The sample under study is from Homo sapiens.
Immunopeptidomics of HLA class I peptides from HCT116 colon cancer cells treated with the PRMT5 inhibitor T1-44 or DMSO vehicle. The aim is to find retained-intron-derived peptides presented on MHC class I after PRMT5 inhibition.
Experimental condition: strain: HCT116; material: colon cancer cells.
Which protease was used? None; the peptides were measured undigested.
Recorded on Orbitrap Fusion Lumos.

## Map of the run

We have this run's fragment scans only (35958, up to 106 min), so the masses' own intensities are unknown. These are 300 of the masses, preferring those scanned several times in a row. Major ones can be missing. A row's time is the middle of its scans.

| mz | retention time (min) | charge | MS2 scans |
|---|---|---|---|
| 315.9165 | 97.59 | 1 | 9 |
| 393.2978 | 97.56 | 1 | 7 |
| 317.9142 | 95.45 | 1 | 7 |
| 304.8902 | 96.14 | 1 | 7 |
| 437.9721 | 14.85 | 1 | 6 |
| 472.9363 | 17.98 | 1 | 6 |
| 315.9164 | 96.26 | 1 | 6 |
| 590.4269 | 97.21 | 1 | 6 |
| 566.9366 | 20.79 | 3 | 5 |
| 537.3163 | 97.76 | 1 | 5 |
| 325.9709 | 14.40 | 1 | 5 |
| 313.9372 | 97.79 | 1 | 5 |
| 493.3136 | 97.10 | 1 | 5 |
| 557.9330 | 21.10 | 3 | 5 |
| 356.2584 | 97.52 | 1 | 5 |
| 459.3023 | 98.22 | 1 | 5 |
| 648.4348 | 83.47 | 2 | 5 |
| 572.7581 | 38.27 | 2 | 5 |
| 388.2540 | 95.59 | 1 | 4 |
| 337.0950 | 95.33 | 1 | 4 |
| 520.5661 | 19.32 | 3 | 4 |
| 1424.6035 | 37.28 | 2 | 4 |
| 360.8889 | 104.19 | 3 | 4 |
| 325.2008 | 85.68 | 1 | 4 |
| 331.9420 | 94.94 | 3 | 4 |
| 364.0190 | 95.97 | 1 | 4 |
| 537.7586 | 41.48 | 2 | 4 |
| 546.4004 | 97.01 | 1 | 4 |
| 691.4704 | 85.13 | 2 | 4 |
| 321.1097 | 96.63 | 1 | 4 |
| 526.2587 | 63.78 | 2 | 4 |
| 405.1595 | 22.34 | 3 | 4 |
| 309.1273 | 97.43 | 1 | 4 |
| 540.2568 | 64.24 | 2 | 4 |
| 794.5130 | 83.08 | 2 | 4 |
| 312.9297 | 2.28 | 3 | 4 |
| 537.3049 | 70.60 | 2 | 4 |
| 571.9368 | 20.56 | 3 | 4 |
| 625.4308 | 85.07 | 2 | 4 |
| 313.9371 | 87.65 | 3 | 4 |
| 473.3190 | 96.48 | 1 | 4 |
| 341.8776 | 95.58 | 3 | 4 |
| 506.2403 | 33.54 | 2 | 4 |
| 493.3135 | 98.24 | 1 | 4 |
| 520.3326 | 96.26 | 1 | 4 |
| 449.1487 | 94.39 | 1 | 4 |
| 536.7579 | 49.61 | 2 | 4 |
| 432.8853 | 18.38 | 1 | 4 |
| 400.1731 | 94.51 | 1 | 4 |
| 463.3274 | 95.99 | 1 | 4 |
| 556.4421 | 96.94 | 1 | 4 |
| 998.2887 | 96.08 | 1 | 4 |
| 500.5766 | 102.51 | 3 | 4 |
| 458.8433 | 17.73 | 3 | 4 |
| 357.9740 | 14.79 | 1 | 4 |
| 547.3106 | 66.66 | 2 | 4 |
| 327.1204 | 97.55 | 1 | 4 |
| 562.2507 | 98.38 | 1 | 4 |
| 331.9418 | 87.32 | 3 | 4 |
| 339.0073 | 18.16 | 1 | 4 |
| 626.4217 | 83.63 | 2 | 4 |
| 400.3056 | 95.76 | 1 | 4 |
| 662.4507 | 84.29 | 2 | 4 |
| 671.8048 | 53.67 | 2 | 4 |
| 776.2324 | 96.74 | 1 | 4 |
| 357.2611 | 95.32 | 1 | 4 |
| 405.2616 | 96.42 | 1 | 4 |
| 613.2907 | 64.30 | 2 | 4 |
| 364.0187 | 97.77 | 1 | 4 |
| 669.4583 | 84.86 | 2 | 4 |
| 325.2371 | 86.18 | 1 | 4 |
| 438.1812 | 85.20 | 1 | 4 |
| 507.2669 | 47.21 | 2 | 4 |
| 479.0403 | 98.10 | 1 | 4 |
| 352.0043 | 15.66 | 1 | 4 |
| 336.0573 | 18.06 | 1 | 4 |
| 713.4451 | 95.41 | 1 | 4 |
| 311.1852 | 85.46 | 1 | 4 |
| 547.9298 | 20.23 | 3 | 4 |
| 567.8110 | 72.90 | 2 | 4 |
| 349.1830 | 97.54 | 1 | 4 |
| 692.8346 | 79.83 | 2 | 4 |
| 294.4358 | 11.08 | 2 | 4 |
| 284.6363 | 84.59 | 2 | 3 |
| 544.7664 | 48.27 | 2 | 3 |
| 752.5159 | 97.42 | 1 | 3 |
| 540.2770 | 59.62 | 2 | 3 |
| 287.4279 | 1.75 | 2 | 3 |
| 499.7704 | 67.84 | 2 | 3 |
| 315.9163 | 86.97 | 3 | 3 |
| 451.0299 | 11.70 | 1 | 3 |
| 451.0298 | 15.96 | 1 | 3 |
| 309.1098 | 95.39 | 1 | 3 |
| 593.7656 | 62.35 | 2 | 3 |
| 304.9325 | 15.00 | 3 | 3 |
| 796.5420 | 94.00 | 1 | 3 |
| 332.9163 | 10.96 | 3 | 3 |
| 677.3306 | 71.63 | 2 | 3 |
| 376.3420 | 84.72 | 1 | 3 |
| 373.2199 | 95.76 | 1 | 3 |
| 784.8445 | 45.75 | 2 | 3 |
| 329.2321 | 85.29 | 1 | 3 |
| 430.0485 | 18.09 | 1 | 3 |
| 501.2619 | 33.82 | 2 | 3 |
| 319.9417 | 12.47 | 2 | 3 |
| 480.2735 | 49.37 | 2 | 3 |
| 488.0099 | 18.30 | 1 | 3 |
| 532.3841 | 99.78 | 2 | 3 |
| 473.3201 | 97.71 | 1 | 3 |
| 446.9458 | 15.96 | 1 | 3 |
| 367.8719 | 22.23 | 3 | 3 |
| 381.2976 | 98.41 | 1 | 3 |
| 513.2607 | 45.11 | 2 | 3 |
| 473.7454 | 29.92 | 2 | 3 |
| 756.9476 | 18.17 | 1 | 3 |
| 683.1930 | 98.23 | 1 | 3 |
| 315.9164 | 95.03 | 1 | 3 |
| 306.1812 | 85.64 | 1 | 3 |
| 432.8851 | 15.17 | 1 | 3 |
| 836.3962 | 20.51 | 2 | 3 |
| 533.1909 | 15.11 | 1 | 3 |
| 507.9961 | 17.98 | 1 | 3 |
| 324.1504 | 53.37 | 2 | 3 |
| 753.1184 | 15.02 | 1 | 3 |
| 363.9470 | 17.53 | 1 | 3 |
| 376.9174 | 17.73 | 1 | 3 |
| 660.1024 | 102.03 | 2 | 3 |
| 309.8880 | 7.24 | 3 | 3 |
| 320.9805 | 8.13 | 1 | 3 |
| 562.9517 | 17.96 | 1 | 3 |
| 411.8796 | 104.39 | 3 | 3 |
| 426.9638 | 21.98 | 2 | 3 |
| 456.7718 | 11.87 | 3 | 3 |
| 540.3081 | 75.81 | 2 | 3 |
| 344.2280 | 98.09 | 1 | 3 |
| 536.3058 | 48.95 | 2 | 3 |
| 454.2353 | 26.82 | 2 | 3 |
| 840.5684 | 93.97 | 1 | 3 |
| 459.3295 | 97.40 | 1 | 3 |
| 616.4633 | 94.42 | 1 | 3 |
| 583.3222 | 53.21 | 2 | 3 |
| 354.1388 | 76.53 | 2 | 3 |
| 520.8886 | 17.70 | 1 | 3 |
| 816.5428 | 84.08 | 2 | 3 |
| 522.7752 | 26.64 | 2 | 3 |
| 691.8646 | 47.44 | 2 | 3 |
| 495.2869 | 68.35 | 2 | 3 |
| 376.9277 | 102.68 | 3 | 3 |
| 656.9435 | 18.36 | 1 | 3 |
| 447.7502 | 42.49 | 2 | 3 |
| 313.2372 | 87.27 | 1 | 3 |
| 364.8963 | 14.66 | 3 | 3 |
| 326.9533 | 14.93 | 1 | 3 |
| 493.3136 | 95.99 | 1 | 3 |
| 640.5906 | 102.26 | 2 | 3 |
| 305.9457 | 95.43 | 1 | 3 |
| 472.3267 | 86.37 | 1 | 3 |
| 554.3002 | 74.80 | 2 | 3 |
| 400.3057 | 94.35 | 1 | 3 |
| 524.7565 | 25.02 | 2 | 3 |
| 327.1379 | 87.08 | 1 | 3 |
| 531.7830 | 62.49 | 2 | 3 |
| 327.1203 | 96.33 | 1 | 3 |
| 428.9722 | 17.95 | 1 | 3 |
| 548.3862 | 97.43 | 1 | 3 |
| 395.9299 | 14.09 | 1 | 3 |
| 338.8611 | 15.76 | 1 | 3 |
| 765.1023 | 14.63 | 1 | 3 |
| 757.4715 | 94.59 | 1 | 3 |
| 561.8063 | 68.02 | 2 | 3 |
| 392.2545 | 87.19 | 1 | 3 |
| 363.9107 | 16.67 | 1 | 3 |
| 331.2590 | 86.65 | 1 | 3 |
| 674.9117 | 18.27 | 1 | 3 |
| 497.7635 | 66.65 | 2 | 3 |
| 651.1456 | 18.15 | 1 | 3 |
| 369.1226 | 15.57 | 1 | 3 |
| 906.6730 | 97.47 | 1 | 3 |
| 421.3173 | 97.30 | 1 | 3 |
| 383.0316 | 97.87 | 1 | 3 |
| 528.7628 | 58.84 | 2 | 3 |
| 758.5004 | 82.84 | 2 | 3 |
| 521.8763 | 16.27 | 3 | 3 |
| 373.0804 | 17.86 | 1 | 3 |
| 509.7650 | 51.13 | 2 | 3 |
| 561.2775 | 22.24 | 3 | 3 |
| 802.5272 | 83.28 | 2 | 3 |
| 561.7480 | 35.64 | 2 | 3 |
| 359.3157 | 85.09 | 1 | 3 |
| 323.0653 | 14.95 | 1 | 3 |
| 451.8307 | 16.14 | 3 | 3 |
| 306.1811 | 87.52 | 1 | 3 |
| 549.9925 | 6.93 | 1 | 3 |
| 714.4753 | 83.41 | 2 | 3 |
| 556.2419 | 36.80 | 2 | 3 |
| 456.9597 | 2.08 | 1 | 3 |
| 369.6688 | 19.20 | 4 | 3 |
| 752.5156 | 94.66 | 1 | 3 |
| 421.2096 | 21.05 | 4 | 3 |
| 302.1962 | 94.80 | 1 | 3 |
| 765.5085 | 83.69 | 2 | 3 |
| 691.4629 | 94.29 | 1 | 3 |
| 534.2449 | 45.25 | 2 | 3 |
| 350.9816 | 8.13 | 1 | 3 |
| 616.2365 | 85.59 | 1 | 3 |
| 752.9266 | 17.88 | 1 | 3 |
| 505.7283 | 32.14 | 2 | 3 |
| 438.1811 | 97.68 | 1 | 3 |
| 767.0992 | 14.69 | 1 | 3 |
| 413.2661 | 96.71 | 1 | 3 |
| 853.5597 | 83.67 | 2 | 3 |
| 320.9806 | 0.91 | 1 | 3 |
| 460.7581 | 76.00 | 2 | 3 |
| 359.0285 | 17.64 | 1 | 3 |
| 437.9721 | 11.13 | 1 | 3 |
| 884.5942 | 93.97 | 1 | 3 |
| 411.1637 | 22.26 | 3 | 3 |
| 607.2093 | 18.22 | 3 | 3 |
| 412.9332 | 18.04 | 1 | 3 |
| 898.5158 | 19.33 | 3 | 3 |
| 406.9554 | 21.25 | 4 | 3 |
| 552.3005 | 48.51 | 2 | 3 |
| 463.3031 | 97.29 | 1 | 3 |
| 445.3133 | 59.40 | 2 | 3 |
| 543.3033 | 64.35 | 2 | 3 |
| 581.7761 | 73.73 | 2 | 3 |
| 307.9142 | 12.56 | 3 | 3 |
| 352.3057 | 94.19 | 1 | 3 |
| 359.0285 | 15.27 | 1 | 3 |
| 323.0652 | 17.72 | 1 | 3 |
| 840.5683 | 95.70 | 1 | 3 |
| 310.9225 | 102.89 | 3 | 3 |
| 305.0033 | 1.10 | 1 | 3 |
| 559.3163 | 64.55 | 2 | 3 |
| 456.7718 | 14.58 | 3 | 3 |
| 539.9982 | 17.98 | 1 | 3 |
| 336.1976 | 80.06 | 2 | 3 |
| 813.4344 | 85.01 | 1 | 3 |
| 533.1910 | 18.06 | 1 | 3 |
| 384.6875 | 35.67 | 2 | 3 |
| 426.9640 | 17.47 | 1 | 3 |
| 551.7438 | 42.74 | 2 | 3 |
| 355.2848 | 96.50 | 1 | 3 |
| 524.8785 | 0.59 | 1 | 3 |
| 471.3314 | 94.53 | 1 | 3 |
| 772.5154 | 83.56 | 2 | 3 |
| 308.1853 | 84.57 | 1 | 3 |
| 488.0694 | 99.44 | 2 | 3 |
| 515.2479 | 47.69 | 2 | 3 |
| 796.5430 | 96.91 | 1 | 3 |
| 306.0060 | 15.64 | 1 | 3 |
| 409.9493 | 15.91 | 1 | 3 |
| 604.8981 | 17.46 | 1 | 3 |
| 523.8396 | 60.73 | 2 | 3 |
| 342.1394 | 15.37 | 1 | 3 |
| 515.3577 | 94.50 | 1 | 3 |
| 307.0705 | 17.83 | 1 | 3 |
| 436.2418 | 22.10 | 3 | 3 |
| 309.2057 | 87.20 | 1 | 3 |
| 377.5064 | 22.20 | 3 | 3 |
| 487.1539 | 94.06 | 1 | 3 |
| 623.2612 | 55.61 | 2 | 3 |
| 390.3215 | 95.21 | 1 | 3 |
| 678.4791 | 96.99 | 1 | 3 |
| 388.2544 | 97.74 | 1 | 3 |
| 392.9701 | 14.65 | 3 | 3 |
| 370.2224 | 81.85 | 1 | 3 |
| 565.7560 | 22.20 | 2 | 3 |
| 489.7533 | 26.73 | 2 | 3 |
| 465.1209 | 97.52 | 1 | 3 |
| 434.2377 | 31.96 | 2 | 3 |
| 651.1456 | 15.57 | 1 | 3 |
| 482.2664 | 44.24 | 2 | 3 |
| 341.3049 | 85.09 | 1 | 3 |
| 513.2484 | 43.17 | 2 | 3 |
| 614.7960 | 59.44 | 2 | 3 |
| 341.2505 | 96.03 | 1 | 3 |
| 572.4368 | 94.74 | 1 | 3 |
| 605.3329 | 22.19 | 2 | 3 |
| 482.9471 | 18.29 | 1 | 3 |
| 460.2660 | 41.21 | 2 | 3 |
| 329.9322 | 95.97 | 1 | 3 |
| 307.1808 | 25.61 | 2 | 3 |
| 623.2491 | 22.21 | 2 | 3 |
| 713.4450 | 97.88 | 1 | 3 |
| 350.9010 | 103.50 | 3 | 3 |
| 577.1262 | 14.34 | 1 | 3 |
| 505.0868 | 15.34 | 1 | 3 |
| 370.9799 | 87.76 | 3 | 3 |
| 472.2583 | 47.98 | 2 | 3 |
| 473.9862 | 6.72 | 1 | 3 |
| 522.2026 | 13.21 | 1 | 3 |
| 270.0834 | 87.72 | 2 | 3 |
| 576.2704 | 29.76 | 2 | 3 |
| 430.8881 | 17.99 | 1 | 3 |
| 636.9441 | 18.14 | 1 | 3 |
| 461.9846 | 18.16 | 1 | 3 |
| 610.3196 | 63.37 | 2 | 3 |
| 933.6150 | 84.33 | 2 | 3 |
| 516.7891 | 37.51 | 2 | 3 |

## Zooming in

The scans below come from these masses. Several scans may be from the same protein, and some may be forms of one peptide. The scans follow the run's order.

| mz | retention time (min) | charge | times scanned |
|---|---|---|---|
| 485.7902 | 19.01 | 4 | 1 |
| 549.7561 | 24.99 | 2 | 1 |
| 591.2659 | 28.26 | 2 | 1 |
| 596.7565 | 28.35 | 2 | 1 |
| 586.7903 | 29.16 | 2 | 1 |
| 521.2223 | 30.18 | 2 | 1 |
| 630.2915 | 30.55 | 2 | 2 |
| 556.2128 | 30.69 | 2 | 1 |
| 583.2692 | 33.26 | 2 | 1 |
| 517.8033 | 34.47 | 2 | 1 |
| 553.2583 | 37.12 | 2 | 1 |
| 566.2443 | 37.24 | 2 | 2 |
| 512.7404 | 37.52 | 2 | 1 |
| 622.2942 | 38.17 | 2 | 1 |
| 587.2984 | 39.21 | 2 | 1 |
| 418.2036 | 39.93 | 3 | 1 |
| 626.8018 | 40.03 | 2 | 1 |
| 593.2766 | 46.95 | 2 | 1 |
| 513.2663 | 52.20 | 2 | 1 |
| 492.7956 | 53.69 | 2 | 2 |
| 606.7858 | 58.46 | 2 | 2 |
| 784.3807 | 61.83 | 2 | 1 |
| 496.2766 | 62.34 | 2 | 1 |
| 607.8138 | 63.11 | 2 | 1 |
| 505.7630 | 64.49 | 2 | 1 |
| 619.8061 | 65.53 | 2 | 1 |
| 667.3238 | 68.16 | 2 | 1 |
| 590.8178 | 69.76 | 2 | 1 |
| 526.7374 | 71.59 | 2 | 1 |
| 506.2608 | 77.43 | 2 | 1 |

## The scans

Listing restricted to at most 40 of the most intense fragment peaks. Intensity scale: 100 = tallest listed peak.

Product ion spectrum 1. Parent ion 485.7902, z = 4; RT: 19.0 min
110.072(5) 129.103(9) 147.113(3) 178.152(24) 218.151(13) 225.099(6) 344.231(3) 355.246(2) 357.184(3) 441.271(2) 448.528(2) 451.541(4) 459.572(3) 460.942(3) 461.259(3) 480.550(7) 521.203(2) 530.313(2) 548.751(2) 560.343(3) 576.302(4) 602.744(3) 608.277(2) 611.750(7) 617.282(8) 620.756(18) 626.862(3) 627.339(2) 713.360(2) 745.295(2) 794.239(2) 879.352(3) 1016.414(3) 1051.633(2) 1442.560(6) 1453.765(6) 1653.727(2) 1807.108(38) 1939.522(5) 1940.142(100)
Matches:
  PKRKAKGDAKGDKAKVKD: 90%
Source protein: High mobility group nucleosome-binding domain-containing protein 4 (HMGN4, O00479)
Labelled peaks:
b6^2	355.246
b8^2	441.271
b13^3	460.942
y10^2	530.313
y5	560.343
b12^2	626.862
b17	1807.108
precursor	1940.142

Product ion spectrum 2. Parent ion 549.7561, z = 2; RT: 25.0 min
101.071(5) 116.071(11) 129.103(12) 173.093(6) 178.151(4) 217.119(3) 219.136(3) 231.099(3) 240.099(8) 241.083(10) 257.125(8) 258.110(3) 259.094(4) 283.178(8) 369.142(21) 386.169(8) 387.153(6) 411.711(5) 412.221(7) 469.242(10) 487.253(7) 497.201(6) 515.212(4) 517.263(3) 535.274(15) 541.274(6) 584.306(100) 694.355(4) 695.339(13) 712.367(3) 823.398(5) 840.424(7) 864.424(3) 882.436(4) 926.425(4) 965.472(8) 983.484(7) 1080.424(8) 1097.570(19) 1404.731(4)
Matches:
  EEQQPGKEGP: 99%
Source protein: Serine incorporator 5 (SERINC5, Q86VE9)
Labelled peaks:
imm Q	101.071
y1	116.071
y2	173.093
a2	231.099
int EQ-H2O	240.099
b2-H2O	241.083
int QQ	257.125
int EQ	258.110
b2	259.094
int PGK	283.178
b3-H2O	369.142
int EQQ	386.169
b3	387.153
y8-H2O^2	411.711
y4-H2O	412.221
y5-H2O	469.242
y5	487.253
b4-H2O	497.201
b4	515.212
y6	584.306
y7-H2O	694.355
y7-NH3	695.339
y7	712.367
y8-NH3	823.398
y8	840.424
b8	926.425

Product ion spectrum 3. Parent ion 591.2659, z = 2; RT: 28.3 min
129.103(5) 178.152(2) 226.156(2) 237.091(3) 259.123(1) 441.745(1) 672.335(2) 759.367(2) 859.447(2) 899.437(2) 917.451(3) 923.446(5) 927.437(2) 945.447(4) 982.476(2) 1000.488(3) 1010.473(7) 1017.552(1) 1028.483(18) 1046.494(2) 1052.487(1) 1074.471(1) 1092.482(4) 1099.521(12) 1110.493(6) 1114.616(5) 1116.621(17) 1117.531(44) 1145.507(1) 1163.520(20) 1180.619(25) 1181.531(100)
Matches:
  EEERKSWM[Oxidation]A: 90%
Source protein: SH3 domain-binding protein 2 (SH3BP2, P78314)
Labelled peaks:
y2	237.091
b5	672.335
b6	759.367
y7-CH4SO	859.447
a7	917.451
y7	923.446
b7-H2O	927.437
b7	945.447
b8-CH4SO	1028.483
y8	1052.487
b8-H2O	1074.471
b8	1092.482
precursor	1181.531

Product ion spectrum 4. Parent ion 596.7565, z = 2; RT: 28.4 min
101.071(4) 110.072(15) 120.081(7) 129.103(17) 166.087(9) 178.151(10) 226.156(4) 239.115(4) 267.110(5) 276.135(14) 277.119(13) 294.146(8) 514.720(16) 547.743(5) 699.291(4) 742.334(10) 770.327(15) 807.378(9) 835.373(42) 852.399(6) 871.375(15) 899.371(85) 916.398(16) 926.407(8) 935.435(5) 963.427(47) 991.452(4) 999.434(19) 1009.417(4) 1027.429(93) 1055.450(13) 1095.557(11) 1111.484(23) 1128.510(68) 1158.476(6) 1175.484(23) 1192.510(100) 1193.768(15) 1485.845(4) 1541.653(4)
Matches:
  HEREM[Oxidation]AEQF: 99%
Source protein: FAS-associated factor 1 (FAF1, Q9UNN5)
Labelled peaks:
imm Q	101.071
imm H	110.072
imm F	120.081
y1	166.087
a2	239.115
b2	267.110
y2-H2O	276.135
y2-NH3	277.119
y2	294.146
b5	699.291
a6	742.334
b6	770.327
b7-CH4SO	835.373
a7	871.375
b7	899.371
y7	926.407
b8-CH4SO	963.427
y8-CH4SO	991.452
a8	999.434
b8-H2O	1009.417
b8	1027.429
y8	1055.450
precursor	1192.510

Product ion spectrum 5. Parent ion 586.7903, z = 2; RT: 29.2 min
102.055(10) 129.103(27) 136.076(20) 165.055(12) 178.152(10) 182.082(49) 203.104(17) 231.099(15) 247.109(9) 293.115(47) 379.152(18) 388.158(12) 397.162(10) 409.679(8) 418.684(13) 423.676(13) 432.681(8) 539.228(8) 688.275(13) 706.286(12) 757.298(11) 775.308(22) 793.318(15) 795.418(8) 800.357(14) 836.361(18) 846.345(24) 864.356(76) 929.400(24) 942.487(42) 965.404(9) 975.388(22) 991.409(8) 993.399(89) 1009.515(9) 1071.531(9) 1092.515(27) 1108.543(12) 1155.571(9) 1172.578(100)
Matches:
  TEFKKHYGY: 99%
Source protein: Annexin A3 (ANXA3, P12429)
Labelled peaks:
imm E	102.055
imm Y	136.076
y1	182.082
a2	203.104
b2	231.099
y4	539.228
y6	795.418
y7	942.487
y8	1071.531
precursor	1172.578
Further peaks fit a co-eluting peptide: ETDRGM[Oxidation]SAEY [z=2] - b6 706.286, b7 793.318, b8 864.356, b9 993.399

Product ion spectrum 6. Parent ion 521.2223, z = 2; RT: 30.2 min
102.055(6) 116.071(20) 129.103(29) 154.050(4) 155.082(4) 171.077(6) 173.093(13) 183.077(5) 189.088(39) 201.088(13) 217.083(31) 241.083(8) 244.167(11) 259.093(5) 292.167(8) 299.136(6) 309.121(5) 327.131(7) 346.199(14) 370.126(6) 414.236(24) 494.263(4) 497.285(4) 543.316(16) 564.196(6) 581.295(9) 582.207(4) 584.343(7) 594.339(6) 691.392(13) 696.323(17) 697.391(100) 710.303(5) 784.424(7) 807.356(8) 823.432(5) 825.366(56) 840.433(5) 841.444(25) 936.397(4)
Matches:
  SEEDSSYKP: 98%
Source protein: Nipped-B-like protein (NIPBL, Q6KC79)
Labelled peaks:
imm E	102.055
y1	116.071
a2	189.088
b2	217.083
y2	244.167
y4	494.263
y5	581.295
y6	696.323
y7-H2O	807.356
y7	825.366
y8-H2O	936.397

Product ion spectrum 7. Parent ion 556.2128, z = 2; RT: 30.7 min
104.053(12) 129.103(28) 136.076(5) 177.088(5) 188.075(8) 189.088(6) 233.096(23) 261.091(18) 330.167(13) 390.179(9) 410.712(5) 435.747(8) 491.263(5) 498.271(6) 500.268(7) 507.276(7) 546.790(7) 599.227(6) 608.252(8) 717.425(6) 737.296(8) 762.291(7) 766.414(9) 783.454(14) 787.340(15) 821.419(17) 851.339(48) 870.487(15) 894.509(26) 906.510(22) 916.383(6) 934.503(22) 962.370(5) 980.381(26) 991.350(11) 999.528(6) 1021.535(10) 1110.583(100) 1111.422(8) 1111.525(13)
Matches:
  MENEM[Oxidation]AHYA: 99%
Source protein: Glycine--tRNA ligase (GARS1, P41250)
Labelled peaks:
imm M	104.053
imm Y	136.076
a2	233.096
b2	261.091
y3	390.179
y5	608.252
y6	737.296
y7-CH4SO	787.340
y7	851.339
y8-CH4SO	916.383
y8-H2O	962.370
y8	980.381
precursor	1111.422

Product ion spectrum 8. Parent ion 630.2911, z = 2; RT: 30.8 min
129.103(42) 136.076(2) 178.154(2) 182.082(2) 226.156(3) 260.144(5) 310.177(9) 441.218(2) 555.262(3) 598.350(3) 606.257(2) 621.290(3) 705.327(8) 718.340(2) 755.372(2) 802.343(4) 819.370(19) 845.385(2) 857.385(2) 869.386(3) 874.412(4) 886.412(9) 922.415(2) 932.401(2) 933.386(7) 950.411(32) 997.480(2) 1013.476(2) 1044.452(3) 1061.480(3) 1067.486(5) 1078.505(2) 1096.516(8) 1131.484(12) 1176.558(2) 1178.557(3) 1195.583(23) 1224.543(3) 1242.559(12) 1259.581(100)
Matches:
  KSEM[Oxidation]NVNMKY: 99%
Source protein: Hepatocyte growth factor receptor (MET, P08581)
Labelled peaks:
imm Y	136.076
y1	182.082
y2	310.177
y3	441.218
y4	555.262
b5	606.257
precursor-H2O^2	621.290
b6	705.327
b7-CH4SO	755.372
b7-NH3	802.343
b7	819.370
b8-CH4SO	886.412
a8	922.415
b8-H2O	932.401
b8-NH3	933.386
b8	950.411
y8	1044.452
b9-NH3	1061.480
y9-CH4SO	1067.486
b9	1078.505
y9	1131.484
precursor	1259.581

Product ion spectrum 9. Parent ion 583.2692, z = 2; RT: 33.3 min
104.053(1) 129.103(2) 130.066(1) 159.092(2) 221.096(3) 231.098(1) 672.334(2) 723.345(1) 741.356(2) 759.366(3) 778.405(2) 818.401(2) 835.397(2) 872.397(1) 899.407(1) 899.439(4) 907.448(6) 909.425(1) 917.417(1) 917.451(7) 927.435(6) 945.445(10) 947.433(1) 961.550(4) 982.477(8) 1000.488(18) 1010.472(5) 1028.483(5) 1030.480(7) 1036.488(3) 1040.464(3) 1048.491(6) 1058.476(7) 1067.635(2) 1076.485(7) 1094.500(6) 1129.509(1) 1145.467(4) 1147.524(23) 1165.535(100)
Against scan 3, this peptide measures about 15.99 Da lighter. The peaks in common include scan 3's b5, b6 and b7. Shifted by that mass: scan 3's b8 to 1076.485, y2 to 221.096, y7 to 907.448, y8 to 1036.488.
Matches:
  EEERKSWMA: 99%
Source protein: SH3 domain-binding protein 2 (SH3BP2, P78314)
Labelled peaks:
imm M	104.053
imm W	159.092
y2	221.096
a2	231.098
b5	672.334
b6-H2O	741.356
b6	759.366
y6	778.405
y7	907.448
a7	917.451
b7-H2O	927.435
b7	945.445
y8	1036.488
a8	1048.491
b8-H2O	1058.476
b8	1076.485
precursor	1165.535

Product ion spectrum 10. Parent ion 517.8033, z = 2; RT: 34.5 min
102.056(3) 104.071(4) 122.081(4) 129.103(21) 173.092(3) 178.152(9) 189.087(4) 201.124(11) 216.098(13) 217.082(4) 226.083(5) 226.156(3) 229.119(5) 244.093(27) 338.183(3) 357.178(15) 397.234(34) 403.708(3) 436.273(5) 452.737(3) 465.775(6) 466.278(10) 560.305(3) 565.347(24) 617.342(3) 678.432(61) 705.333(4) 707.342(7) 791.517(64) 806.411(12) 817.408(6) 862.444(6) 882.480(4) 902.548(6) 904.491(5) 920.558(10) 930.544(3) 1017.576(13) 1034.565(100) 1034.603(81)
Matches:
  NEIIVKRY: 99%
Source protein: Ribosome quality control complex subunit NEMF (NEMF, O60524)
Labelled peaks:
imm E	102.056
a2	216.098
b2-H2O	226.083
b2	244.093
y2	338.183
b3	357.178
y3	466.278
y4	565.347
y5	678.432
y6	791.517
y7-H2O	902.548
y7	920.558
precursor	1034.603

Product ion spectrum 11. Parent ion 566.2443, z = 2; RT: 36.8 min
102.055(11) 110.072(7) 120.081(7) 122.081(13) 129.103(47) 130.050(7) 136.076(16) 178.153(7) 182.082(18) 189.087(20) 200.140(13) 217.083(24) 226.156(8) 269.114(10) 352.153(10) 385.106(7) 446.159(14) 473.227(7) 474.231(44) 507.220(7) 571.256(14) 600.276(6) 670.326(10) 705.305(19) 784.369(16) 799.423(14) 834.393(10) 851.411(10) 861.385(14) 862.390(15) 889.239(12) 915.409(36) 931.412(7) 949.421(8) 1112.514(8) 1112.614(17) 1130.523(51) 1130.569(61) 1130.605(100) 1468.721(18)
Matches:
  SEMNVNM[Oxidation]KY: 99%
Source protein: Hepatocyte growth factor receptor (MET, P08581)
Labelled peaks:
imm E	102.055
imm Y	136.076
y1	182.082
a2	189.087
b2	217.083
y4	571.256
y5	670.326
y6	784.369
y7-CH4SO	851.411
y7	915.409

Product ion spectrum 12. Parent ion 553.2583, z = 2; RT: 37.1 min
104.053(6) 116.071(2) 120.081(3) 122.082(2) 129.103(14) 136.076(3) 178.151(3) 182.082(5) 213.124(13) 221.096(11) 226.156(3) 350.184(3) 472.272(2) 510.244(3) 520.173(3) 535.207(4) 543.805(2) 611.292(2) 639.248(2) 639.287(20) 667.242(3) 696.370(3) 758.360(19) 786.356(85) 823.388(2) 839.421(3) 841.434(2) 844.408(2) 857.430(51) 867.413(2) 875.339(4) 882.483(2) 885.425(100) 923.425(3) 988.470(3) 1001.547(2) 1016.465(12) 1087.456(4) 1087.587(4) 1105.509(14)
Matches:
  SERHEFVMA: 99%
Source protein: Cobalamin trafficking protein CblD (MMADHC, Q9H3L0)
Labelled peaks:
imm M	104.053
imm F	120.081
y2	221.096
b4	510.244
a5	611.292
b5	639.287
a6	758.360
b6	786.356
a7	857.430
b7-H2O	867.413
b7	885.425
a8	988.470
b8	1016.465
precursor	1105.509

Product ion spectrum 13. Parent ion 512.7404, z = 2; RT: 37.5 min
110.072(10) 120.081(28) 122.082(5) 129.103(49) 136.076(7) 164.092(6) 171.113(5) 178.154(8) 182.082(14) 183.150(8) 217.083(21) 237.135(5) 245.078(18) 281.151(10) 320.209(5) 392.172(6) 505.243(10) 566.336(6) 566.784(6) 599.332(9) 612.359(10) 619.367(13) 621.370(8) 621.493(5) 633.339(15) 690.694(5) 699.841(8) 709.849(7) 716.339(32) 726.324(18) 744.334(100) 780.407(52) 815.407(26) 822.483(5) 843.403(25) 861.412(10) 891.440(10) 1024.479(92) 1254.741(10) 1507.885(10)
Matches:
  DEFKSHVY: 99%
Source protein: Polypeptide N-acetylgalactosaminyltransferase 18 (GALNT18, Q6P9A2)
Labelled peaks:
imm H	110.072
imm F	120.081
imm Y	136.076
y1	182.082
a2	217.083
int HV	237.135
b2	245.078
y2	281.151
y4	505.243
y5	633.339
a6	716.339
b6-H2O	726.324
b6	744.334
y6	780.407
a7	815.407
b7	843.403
y7-H2O	891.440
precursor	1024.479

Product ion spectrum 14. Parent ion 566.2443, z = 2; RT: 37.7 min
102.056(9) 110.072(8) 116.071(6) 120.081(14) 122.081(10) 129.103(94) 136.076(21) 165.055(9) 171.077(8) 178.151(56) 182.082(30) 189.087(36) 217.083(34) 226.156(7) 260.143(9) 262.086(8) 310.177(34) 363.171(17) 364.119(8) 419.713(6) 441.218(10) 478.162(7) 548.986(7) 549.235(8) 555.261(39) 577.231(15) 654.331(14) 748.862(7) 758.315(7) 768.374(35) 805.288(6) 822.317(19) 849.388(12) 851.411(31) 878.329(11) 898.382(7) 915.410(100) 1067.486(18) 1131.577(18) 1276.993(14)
The same precursor as scan 11. A modification may sit on another residue here, which would move the fragments between the two sites. Recurring here: that scan's b2, y1 and y7.
Matches:
  SEM[Oxidation]NVNMKY: 99%
Source protein: Hepatocyte growth factor receptor (MET, P08581)
Labelled peaks:
imm E	102.056
imm Y	136.076
y1	182.082
a2	189.087
b2	217.083
int MK	260.143
int M[Oxidation]N	262.086
y2	310.177
b3	364.119
y3	441.218
b4	478.162
a5	549.235
y4	555.261
b5	577.231
y5	654.331
b7-CH4SO	758.315
y6	768.374
b7-NH3	805.288
b7	822.317
y7-CH4SO	851.411
y7-NH3	898.382
y7	915.410

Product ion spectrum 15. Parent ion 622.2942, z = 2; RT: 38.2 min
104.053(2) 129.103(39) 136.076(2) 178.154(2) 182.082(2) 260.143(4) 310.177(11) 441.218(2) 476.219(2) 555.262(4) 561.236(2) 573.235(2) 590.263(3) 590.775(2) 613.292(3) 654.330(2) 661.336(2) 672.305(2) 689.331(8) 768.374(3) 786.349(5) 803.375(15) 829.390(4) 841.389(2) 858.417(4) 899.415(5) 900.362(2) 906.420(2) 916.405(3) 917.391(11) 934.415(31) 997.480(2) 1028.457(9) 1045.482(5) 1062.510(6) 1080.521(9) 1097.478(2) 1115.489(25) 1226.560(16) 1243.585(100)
Relative to scan 8, this peptide measures about 15.99 Da lighter. Shared peaks include scan 8's y1, y2, y3 and y4. Shifted by that mass: that scan's b5 to 590.263, b6 to 689.331, b7 to 803.375, b8 to 934.415, b9 to 1062.510.
Matches:
  KSEMNVNMKY: 99%
Source protein: Hepatocyte growth factor receptor (MET, P08581)
Labelled peaks:
imm M	104.053
imm Y	136.076
y1	182.082
int MK	260.143
y2	310.177
y3	441.218
b4	476.219
y4	555.262
b5-NH3	573.235
b5	590.263
precursor-H2O^2	613.292
y5	654.330
a6	661.336
b6-NH3	672.305
b6	689.331
y6	768.374
b7-NH3	786.349
b7	803.375
y7	899.415
a8	906.420
b8-H2O	916.405
b8-NH3	917.391
b8	934.415
y8	1028.457
b9-NH3	1045.482
b9	1062.510
y9-H2O	1097.478
y9	1115.489
precursor	1243.585

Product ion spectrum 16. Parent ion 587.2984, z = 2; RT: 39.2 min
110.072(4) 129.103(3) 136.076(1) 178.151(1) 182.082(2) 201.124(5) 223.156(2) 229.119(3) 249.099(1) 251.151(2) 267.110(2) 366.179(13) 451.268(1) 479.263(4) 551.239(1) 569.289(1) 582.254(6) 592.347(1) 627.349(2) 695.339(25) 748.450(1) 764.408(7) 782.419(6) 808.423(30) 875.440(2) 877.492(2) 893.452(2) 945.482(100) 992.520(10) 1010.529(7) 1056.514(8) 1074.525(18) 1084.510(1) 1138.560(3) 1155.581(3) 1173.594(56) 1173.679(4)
Matches:
  VEHIIREDY: 99%
Source protein: IST1 homolog (IST1, P53990)
Labelled peaks:
imm H	110.072
imm Y	136.076
y1	182.082
a2	201.124
int HI-CO	223.156
b2	229.119
int EH-H2O	249.099
int HI	251.151
int EH	267.110
b3	366.179
a4	451.268
b4	479.263
y4	582.254
b5	592.347
y5	695.339
b6	748.450
y6	808.423
b7	877.492
y7	945.482
b8	992.520
y8-H2O	1056.514
y8	1074.525
precursor	1173.594

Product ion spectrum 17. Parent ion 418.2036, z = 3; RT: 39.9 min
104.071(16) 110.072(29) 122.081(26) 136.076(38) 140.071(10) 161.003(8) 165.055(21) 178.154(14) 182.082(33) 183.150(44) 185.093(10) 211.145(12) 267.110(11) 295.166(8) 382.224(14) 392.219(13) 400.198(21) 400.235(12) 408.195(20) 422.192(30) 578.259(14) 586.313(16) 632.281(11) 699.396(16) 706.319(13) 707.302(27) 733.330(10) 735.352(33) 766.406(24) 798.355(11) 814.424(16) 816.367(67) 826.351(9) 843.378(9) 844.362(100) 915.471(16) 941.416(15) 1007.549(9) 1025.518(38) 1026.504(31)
Matches:
  QTDLHEHPLY: 90%
Source protein: 28S rRNA (cytosine-C(5))-methyltransferase (NSUN5, Q96P11) (or a close relative)
Labelled peaks:
imm H	110.072
imm Y	136.076
y1	182.082
y2	295.166
y3	392.219
b7-H2O^2	422.192
b5-NH3	578.259
b6-H2O	706.319
b6-NH3	707.302
b7-H2O	843.378
b7-NH3	844.362
b8-NH3	941.416

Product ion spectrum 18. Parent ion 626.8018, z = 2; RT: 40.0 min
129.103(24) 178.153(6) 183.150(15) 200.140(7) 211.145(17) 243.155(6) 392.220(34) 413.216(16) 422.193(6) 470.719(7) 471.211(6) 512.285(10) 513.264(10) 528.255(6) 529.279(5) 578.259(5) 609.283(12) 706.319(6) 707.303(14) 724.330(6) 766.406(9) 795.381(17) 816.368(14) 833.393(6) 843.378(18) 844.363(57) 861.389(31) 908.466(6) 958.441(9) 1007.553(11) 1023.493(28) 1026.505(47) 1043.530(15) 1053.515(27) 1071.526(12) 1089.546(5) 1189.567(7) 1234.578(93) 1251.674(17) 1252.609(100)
Matches:
  QTDLHEHPLY: 99%
Source protein: 28S rRNA (cytosine-C(5))-methyltransferase (NSUN5, Q96P11) (or a close relative)
Labelled peaks:
y3	392.220
b7-H2O^2	422.193
b8-H2O^2	470.719
b8-NH3^2	471.211
y4	529.279
b5-NH3	578.259
b6-H2O	706.319
b6-NH3	707.303
b6	724.330
y6	795.381
a7	833.393
b7-H2O	843.378
b7-NH3	844.363
b7	861.389
y7	908.466
b8	958.441
y8	1023.493
a9	1043.530
b9-H2O	1053.515
b9	1071.526
precursor	1252.609

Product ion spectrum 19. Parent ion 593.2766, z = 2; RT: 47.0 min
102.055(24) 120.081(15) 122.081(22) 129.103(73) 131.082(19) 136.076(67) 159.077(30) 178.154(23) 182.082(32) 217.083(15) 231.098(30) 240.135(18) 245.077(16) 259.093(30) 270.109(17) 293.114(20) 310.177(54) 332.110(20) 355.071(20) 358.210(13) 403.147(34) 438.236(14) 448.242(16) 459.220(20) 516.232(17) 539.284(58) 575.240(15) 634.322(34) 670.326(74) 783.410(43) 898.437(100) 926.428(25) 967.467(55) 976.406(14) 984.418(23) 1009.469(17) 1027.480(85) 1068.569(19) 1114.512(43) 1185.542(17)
Matches:
  ASEDLMTQKY: 99%
Source protein: T-complex protein 11-like protein 1 (TCP11L1, Q9NUJ3)
Labelled peaks:
imm E	102.055
a2	131.082
imm Y	136.076
b2	159.077
y1	182.082
int SE	217.083
int ED	245.077
b3-H2O	270.109
y2	310.177
int SED	332.110
int TQK	358.210
b4	403.147
y3	438.236
b5	516.232
y4	539.284
y5	670.326
y6	783.410
y7	898.437
y8-H2O	1009.469
y8	1027.480
y9	1114.512
precursor	1185.542

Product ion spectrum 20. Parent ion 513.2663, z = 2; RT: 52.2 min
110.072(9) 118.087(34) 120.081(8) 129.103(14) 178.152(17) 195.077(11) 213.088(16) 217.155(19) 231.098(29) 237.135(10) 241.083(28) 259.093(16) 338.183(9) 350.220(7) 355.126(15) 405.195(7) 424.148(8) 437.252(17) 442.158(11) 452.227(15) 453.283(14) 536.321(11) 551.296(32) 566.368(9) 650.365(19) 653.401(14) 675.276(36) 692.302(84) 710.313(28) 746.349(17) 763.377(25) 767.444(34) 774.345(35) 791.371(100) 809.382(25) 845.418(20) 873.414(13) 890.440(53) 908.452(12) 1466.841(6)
Matches:
  EENSLHVVV: 99%
Source protein: E3 ubiquitin-protein ligase UBR3 (UBR3, Q6ZT12)
Labelled peaks:
imm H	110.072
y1	118.087
y2	217.155
a2	231.098
int HV	237.135
b2-H2O	241.083
b2	259.093
int SLH	338.183
int LHV	350.220
b3-H2O	355.126
b7^2	405.195
int SLHV	437.252
b4-H2O	442.158
int NSLH	452.227
y4	453.283
y5	566.368
y6	653.401
b6-H2O	692.302
b6	710.313
y7	767.444
b7-H2O	791.371
b7	809.382
b8-H2O	890.440
b8	908.452

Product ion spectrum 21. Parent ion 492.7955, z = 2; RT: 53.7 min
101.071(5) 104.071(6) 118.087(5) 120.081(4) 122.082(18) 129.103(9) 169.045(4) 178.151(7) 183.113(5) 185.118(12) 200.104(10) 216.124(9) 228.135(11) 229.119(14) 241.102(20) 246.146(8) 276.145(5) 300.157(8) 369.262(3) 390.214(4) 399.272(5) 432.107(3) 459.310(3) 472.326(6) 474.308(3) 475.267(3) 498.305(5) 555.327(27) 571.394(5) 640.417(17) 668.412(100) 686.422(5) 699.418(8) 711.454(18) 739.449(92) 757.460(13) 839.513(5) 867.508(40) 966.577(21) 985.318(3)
Matches:
  RLVEGLAQV: 99%
Source protein: Tripartite motif-containing protein 72 (TRIM72, Q6ZMU5)
Labelled peaks:
imm Q	101.071
y1	118.087
int AQ	200.104
y2-H2O	228.135
y2-NH3	229.119
y2	246.146
y3-NH3	300.157
b3	369.262
b4	498.305
b5	555.327
a6	640.417
b6	668.412
a7	711.454
b7	739.449
a8	839.513
b8	867.508

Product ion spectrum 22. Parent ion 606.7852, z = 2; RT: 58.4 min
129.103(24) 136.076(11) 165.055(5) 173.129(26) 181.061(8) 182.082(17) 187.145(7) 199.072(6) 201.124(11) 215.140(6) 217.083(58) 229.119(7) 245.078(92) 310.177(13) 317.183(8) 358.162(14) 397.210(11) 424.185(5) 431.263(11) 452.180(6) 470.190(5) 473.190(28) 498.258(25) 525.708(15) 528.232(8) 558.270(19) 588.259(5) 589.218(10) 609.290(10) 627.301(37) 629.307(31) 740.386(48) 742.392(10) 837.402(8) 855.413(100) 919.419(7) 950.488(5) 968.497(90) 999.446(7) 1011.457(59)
Matches:
  DELDIETSKY: 99%
Source protein: Probable JmjC domain-containing histone demethylation protein 2C (JMJD1C, Q15652)
Labelled peaks:
imm Y	136.076
y1	182.082
int LD-CO	201.124
a2	217.083
int LD	229.119
b2	245.078
y2	310.177
int TSK	317.183
b3	358.162
y3	397.210
b4	473.190
y4	498.258
y5-H2O	609.290
y5	627.301
y6	740.386
y7-H2O	837.402
y7	855.413
y8-H2O	950.488
y8	968.497

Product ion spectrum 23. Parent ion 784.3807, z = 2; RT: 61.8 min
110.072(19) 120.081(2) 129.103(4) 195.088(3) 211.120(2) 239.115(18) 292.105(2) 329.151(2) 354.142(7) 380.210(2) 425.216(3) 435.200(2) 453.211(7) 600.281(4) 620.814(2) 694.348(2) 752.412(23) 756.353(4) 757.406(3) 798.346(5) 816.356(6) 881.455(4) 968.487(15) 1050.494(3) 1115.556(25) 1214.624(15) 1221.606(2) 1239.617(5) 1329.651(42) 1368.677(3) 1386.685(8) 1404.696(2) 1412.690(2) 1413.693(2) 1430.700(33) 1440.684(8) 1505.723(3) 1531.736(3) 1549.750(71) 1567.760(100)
Matches:
  HTDVFSEPRAVFY: 99%
Source protein: Serine/threonine-protein kinase N2 (PKN2, Q16513)
Labelled peaks:
imm H	110.072
imm F	120.081
a2	211.120
b2	239.115
y2	329.151
b3	354.142
a4	425.216
b4-H2O	435.200
b4	453.211
b5	600.281
y6	752.412
b7-H2O	798.346
b7	816.356
y7	881.455
y8	968.487
y9	1115.556
y10	1214.624
b11-H2O	1221.606
b11	1239.617
y11	1329.651
b12-H2O	1368.677
b12	1386.685
y12-H2O	1412.690
y12-H2O 13C	1413.693
y12	1430.700
precursor	1567.760

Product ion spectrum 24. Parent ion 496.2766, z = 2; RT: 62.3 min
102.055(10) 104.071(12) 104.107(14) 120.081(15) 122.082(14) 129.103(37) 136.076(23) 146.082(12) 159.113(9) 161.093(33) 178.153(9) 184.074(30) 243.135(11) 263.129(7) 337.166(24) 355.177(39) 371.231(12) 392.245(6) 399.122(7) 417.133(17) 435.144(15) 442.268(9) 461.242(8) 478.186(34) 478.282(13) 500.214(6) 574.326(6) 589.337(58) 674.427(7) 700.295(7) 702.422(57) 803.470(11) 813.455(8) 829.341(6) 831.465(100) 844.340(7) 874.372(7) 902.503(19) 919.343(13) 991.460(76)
Matches:
  KELAFLEAA: 99%
Source protein: Ethanolamine-phosphate cytidylyltransferase (PCYT2, Q99447)
Labelled peaks:
imm E	102.055
imm F	120.081
y2	161.093
b3	371.231
b4	442.268
int ELAF	461.242
b5	589.337
a6	674.427
b6	702.422
a7	803.470
b7-H2O	813.455
b7	831.465
b8	902.503

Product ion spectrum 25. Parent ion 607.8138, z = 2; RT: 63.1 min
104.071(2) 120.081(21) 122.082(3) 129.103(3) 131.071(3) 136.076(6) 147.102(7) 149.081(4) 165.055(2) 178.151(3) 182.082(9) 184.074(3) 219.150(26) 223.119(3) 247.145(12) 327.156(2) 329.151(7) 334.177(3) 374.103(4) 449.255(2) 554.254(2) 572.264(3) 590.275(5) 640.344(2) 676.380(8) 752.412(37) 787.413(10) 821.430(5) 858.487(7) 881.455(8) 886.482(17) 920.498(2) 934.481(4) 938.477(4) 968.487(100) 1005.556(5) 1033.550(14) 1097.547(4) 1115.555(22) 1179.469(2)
Relative to scan 23, this peptide measures about 353.13 Da lighter. Recurring here: scan 23's y2, y6, y7, y8 and y9. Shifted by that mass: scan 23's b5 to 247.145 (b2 here), b11 to 886.482 (b8 here), b12 to 1033.550 (b9 here).
Matches:
  VFSEPRAVFY: 99%
Source protein: Serine/threonine-protein kinase N2 (PKN2, Q16513)
Labelled peaks:
imm F	120.081
imm Y	136.076
y1	182.082
a2	219.150
b2	247.145
y2	329.151
b3	334.177
y6	752.412
b7	787.413
a8	858.487
y7	881.455
b8	886.482
y8	968.487
a9	1005.556
b9	1033.550
y9-H2O	1097.547
y9	1115.555

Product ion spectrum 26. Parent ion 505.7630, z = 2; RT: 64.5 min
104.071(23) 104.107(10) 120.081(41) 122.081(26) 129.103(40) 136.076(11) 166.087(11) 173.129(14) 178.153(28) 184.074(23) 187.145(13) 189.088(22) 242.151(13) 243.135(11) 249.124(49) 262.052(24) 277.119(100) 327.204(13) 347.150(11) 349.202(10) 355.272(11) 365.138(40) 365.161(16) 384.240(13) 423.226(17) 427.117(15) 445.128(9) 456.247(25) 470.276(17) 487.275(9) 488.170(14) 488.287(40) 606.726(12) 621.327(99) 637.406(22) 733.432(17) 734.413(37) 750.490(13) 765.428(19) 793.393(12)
Matches:
  FEIPTKEF: 95%
Source protein: Centrosomal protein of 170 kDa (CEP170, Q5SW79)
Labelled peaks:
imm F	120.081
y1	166.087
a2	249.124
b2	277.119
int PTK	327.204
y3	423.226
int PTKE	456.247
y5	621.327
y6	734.413

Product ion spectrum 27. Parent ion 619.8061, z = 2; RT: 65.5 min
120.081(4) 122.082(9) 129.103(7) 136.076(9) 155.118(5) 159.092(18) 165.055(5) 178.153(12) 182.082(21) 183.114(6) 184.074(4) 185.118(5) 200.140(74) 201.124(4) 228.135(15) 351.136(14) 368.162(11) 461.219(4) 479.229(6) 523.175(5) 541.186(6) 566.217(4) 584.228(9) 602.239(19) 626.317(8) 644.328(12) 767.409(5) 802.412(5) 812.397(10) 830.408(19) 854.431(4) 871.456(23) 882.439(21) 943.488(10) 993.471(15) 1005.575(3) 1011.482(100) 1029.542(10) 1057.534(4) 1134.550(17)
Matches:
  NIEDKTGLWY: 99%
Source protein: Sodium-coupled neutral amino acid symporter 2 (SLC38A2, Q96QD8)
Labelled peaks:
imm Y	136.076
imm W	159.092
y1	182.082
a2	200.140
b2	228.135
y2	368.162
y6	767.409
b8-NH3	854.431
b8	871.456
y7	882.439
y8-H2O	993.471
y8	1011.482
a9	1029.542
b9	1057.534

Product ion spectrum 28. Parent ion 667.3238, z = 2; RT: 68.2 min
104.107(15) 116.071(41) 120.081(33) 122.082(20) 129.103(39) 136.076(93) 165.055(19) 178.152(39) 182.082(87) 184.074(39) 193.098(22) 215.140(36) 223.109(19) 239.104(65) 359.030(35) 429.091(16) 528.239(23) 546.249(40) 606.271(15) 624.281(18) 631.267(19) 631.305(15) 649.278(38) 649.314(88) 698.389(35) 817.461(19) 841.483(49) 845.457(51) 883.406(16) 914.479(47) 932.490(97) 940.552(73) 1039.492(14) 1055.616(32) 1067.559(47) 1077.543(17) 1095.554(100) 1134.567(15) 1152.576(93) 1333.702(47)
Matches:
  EAERVLFSYGY: 99%
Source protein: Progesterone-induced-blocking factor 1 (PIBF1, Q8WXW3)
Labelled peaks:
imm F	120.081
imm Y	136.076
y1	182.082
y2	239.104
b6	698.389
a7	817.461
b7	845.457
b8-H2O	914.479
b8	932.490
a9	1067.559
b9-H2O	1077.543
b9	1095.554
b10-H2O	1134.567
b10	1152.576

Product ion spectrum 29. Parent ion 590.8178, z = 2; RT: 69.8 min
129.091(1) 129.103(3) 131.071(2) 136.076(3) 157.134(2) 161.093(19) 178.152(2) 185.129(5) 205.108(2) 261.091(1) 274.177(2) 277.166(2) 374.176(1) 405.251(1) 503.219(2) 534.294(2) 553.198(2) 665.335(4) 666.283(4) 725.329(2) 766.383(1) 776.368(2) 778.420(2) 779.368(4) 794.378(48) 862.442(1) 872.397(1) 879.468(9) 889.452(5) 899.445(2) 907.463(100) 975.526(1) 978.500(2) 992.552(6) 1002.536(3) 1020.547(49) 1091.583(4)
Matches:
  KLYEMEILAA: 99%
Source protein: Protocadherin Fat 1 (FAT1, Q14517)
Labelled peaks:
imm Y	136.076
int LA-CO	157.134
y2	161.093
int LA	185.129
int EM	261.091
y3	274.177
int MEI	374.176
b3	405.251
int EMEI	503.219
b4	534.294
int YEME	553.198
b5	665.335
a6	766.383
b6-H2O	776.368
b6	794.378
a7	879.468
b7-H2O	889.452
b7	907.463
a8	992.552
b8-H2O	1002.536
b8	1020.547
b9	1091.583

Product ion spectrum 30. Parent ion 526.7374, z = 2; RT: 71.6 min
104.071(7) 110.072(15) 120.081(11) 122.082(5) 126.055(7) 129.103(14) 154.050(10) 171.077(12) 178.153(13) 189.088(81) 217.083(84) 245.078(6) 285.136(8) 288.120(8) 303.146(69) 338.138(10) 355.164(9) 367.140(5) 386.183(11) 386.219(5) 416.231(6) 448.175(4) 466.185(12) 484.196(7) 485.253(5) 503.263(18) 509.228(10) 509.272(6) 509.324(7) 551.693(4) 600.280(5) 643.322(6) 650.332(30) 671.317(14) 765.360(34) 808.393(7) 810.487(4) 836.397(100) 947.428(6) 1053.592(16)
Matches:
  SEADFSIHF: 99%
Source protein: Centrosomal protein of 170 kDa (CEP170, Q5SW79) (or a close relative)
Labelled peaks:
imm H	110.072
imm F	120.081
a2	189.088
b2	217.083
y2-H2O	285.136
b3	288.120
y2	303.146
y3	416.231
y4-H2O	485.253
y4	503.263
y5	650.332
y6	765.360
y7	836.397
y8-H2O	947.428

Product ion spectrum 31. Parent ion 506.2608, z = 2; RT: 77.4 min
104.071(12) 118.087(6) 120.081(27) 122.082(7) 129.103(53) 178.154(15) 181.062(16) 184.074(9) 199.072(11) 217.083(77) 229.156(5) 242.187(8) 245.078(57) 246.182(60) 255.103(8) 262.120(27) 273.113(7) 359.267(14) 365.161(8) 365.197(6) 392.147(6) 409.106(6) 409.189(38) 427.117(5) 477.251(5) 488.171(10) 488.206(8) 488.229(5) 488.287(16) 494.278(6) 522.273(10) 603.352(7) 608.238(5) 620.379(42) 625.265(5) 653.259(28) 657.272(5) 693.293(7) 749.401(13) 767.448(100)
Matches:
  DEFNFIKV: 99%
Source protein: Protein kinase C epsilon type (PRKCE, Q02156)
Labelled peaks:
y1	118.087
imm F	120.081
a2	217.083
y2-NH3	229.156
int IK	242.187
b2	245.078
y2	246.182
int FN	262.120
y3	359.267
b3	392.147
int FNF	409.189
int FNFI	522.273
y5-NH3	603.352
y5	620.379
a5	625.265
b5	653.259
y6	767.448

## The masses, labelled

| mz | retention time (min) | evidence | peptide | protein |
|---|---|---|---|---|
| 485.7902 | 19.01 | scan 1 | PKRKAKGDAKGDKAKVKD | HMGN4 |
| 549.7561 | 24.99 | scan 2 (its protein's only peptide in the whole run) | EEQQPGKEGP | SERINC5 (rests on one peptide) |
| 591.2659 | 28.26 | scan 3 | EEERKSWM[Oxidation]A | SH3BP2 |
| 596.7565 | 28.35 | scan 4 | HEREM[Oxidation]AEQF | FAF1 |
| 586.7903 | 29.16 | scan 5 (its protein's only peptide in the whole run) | TEFKKHYGY | ANXA3 (rests on one peptide) |
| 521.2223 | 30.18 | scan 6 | SEEDSSYKP | NIPBL |
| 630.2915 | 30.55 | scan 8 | KSEM[Oxidation]NVNMKY | MET |
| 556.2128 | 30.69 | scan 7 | MENEM[Oxidation]AHYA | GARS1 |
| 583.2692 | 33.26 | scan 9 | EEERKSWMA | SH3BP2 |
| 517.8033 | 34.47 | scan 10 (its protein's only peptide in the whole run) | NEIIVKRY | NEMF (rests on one peptide) |
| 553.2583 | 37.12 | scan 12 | SERHEFVMA | MMADHC |
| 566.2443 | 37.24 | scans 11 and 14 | SEM[Oxidation]NVNMKY | MET |
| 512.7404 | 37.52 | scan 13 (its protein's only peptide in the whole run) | DEFKSHVY | GALNT18 (rests on one peptide) |
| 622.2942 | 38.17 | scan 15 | KSEMNVNMKY | MET |
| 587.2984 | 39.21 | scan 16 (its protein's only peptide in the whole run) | VEHIIREDY | IST1 (rests on one peptide) |
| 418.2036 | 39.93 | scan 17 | QTDLHEHPLY | NSUN5 (or a close relative) |
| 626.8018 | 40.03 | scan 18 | QTDLHEHPLY | NSUN5 (or a close relative) |
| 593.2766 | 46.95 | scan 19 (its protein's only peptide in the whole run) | ASEDLMTQKY | TCP11L1 (rests on one peptide) |
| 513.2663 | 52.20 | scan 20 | EENSLHVVV | UBR3 |
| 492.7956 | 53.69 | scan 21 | RLVEGLAQV | TRIM72 |
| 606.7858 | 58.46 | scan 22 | DELDIETSKY | JMJD1C |
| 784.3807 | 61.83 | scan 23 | HTDVFSEPRAVFY | PKN2 |
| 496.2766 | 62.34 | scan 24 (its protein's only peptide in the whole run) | KELAFLEAA | PCYT2 (rests on one peptide) |
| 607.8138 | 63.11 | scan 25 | VFSEPRAVFY | PKN2 |
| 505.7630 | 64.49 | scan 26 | FEIPTKEF | CEP170 |
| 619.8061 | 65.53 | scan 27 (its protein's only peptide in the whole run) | NIEDKTGLWY | SLC38A2 (rests on one peptide) |
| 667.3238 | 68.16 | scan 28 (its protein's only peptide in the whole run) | EAERVLFSYGY | PIBF1 (rests on one peptide) |
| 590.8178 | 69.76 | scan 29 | KLYEMEILAA | FAT1 |
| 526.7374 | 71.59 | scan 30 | SEADFSIHF | CEP170 (or a close relative) |
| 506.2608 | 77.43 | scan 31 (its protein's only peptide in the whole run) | DEFNFIKV | PRKCE (rests on one peptide) |

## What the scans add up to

- Scans 8, 11, 14 and 15: 2 peptides of Hepatocyte growth factor receptor (MET, P08581). These scans cover residues 32-41 of its 1390 residues.
- Scans 23 and 25: 2 peptides of Serine/threonine-protein kinase N2 (PKN2, Q16513). These scans cover residues 750-762 of its 984 residues.
- Scans 26 and 30: 2 peptides of Centrosomal protein of 170 kDa (CEP170, Q5SW79). These scans cover residues 241-248 and 1560-1568 of its 1584 residues. 1 of the peptides could also come from a close relative.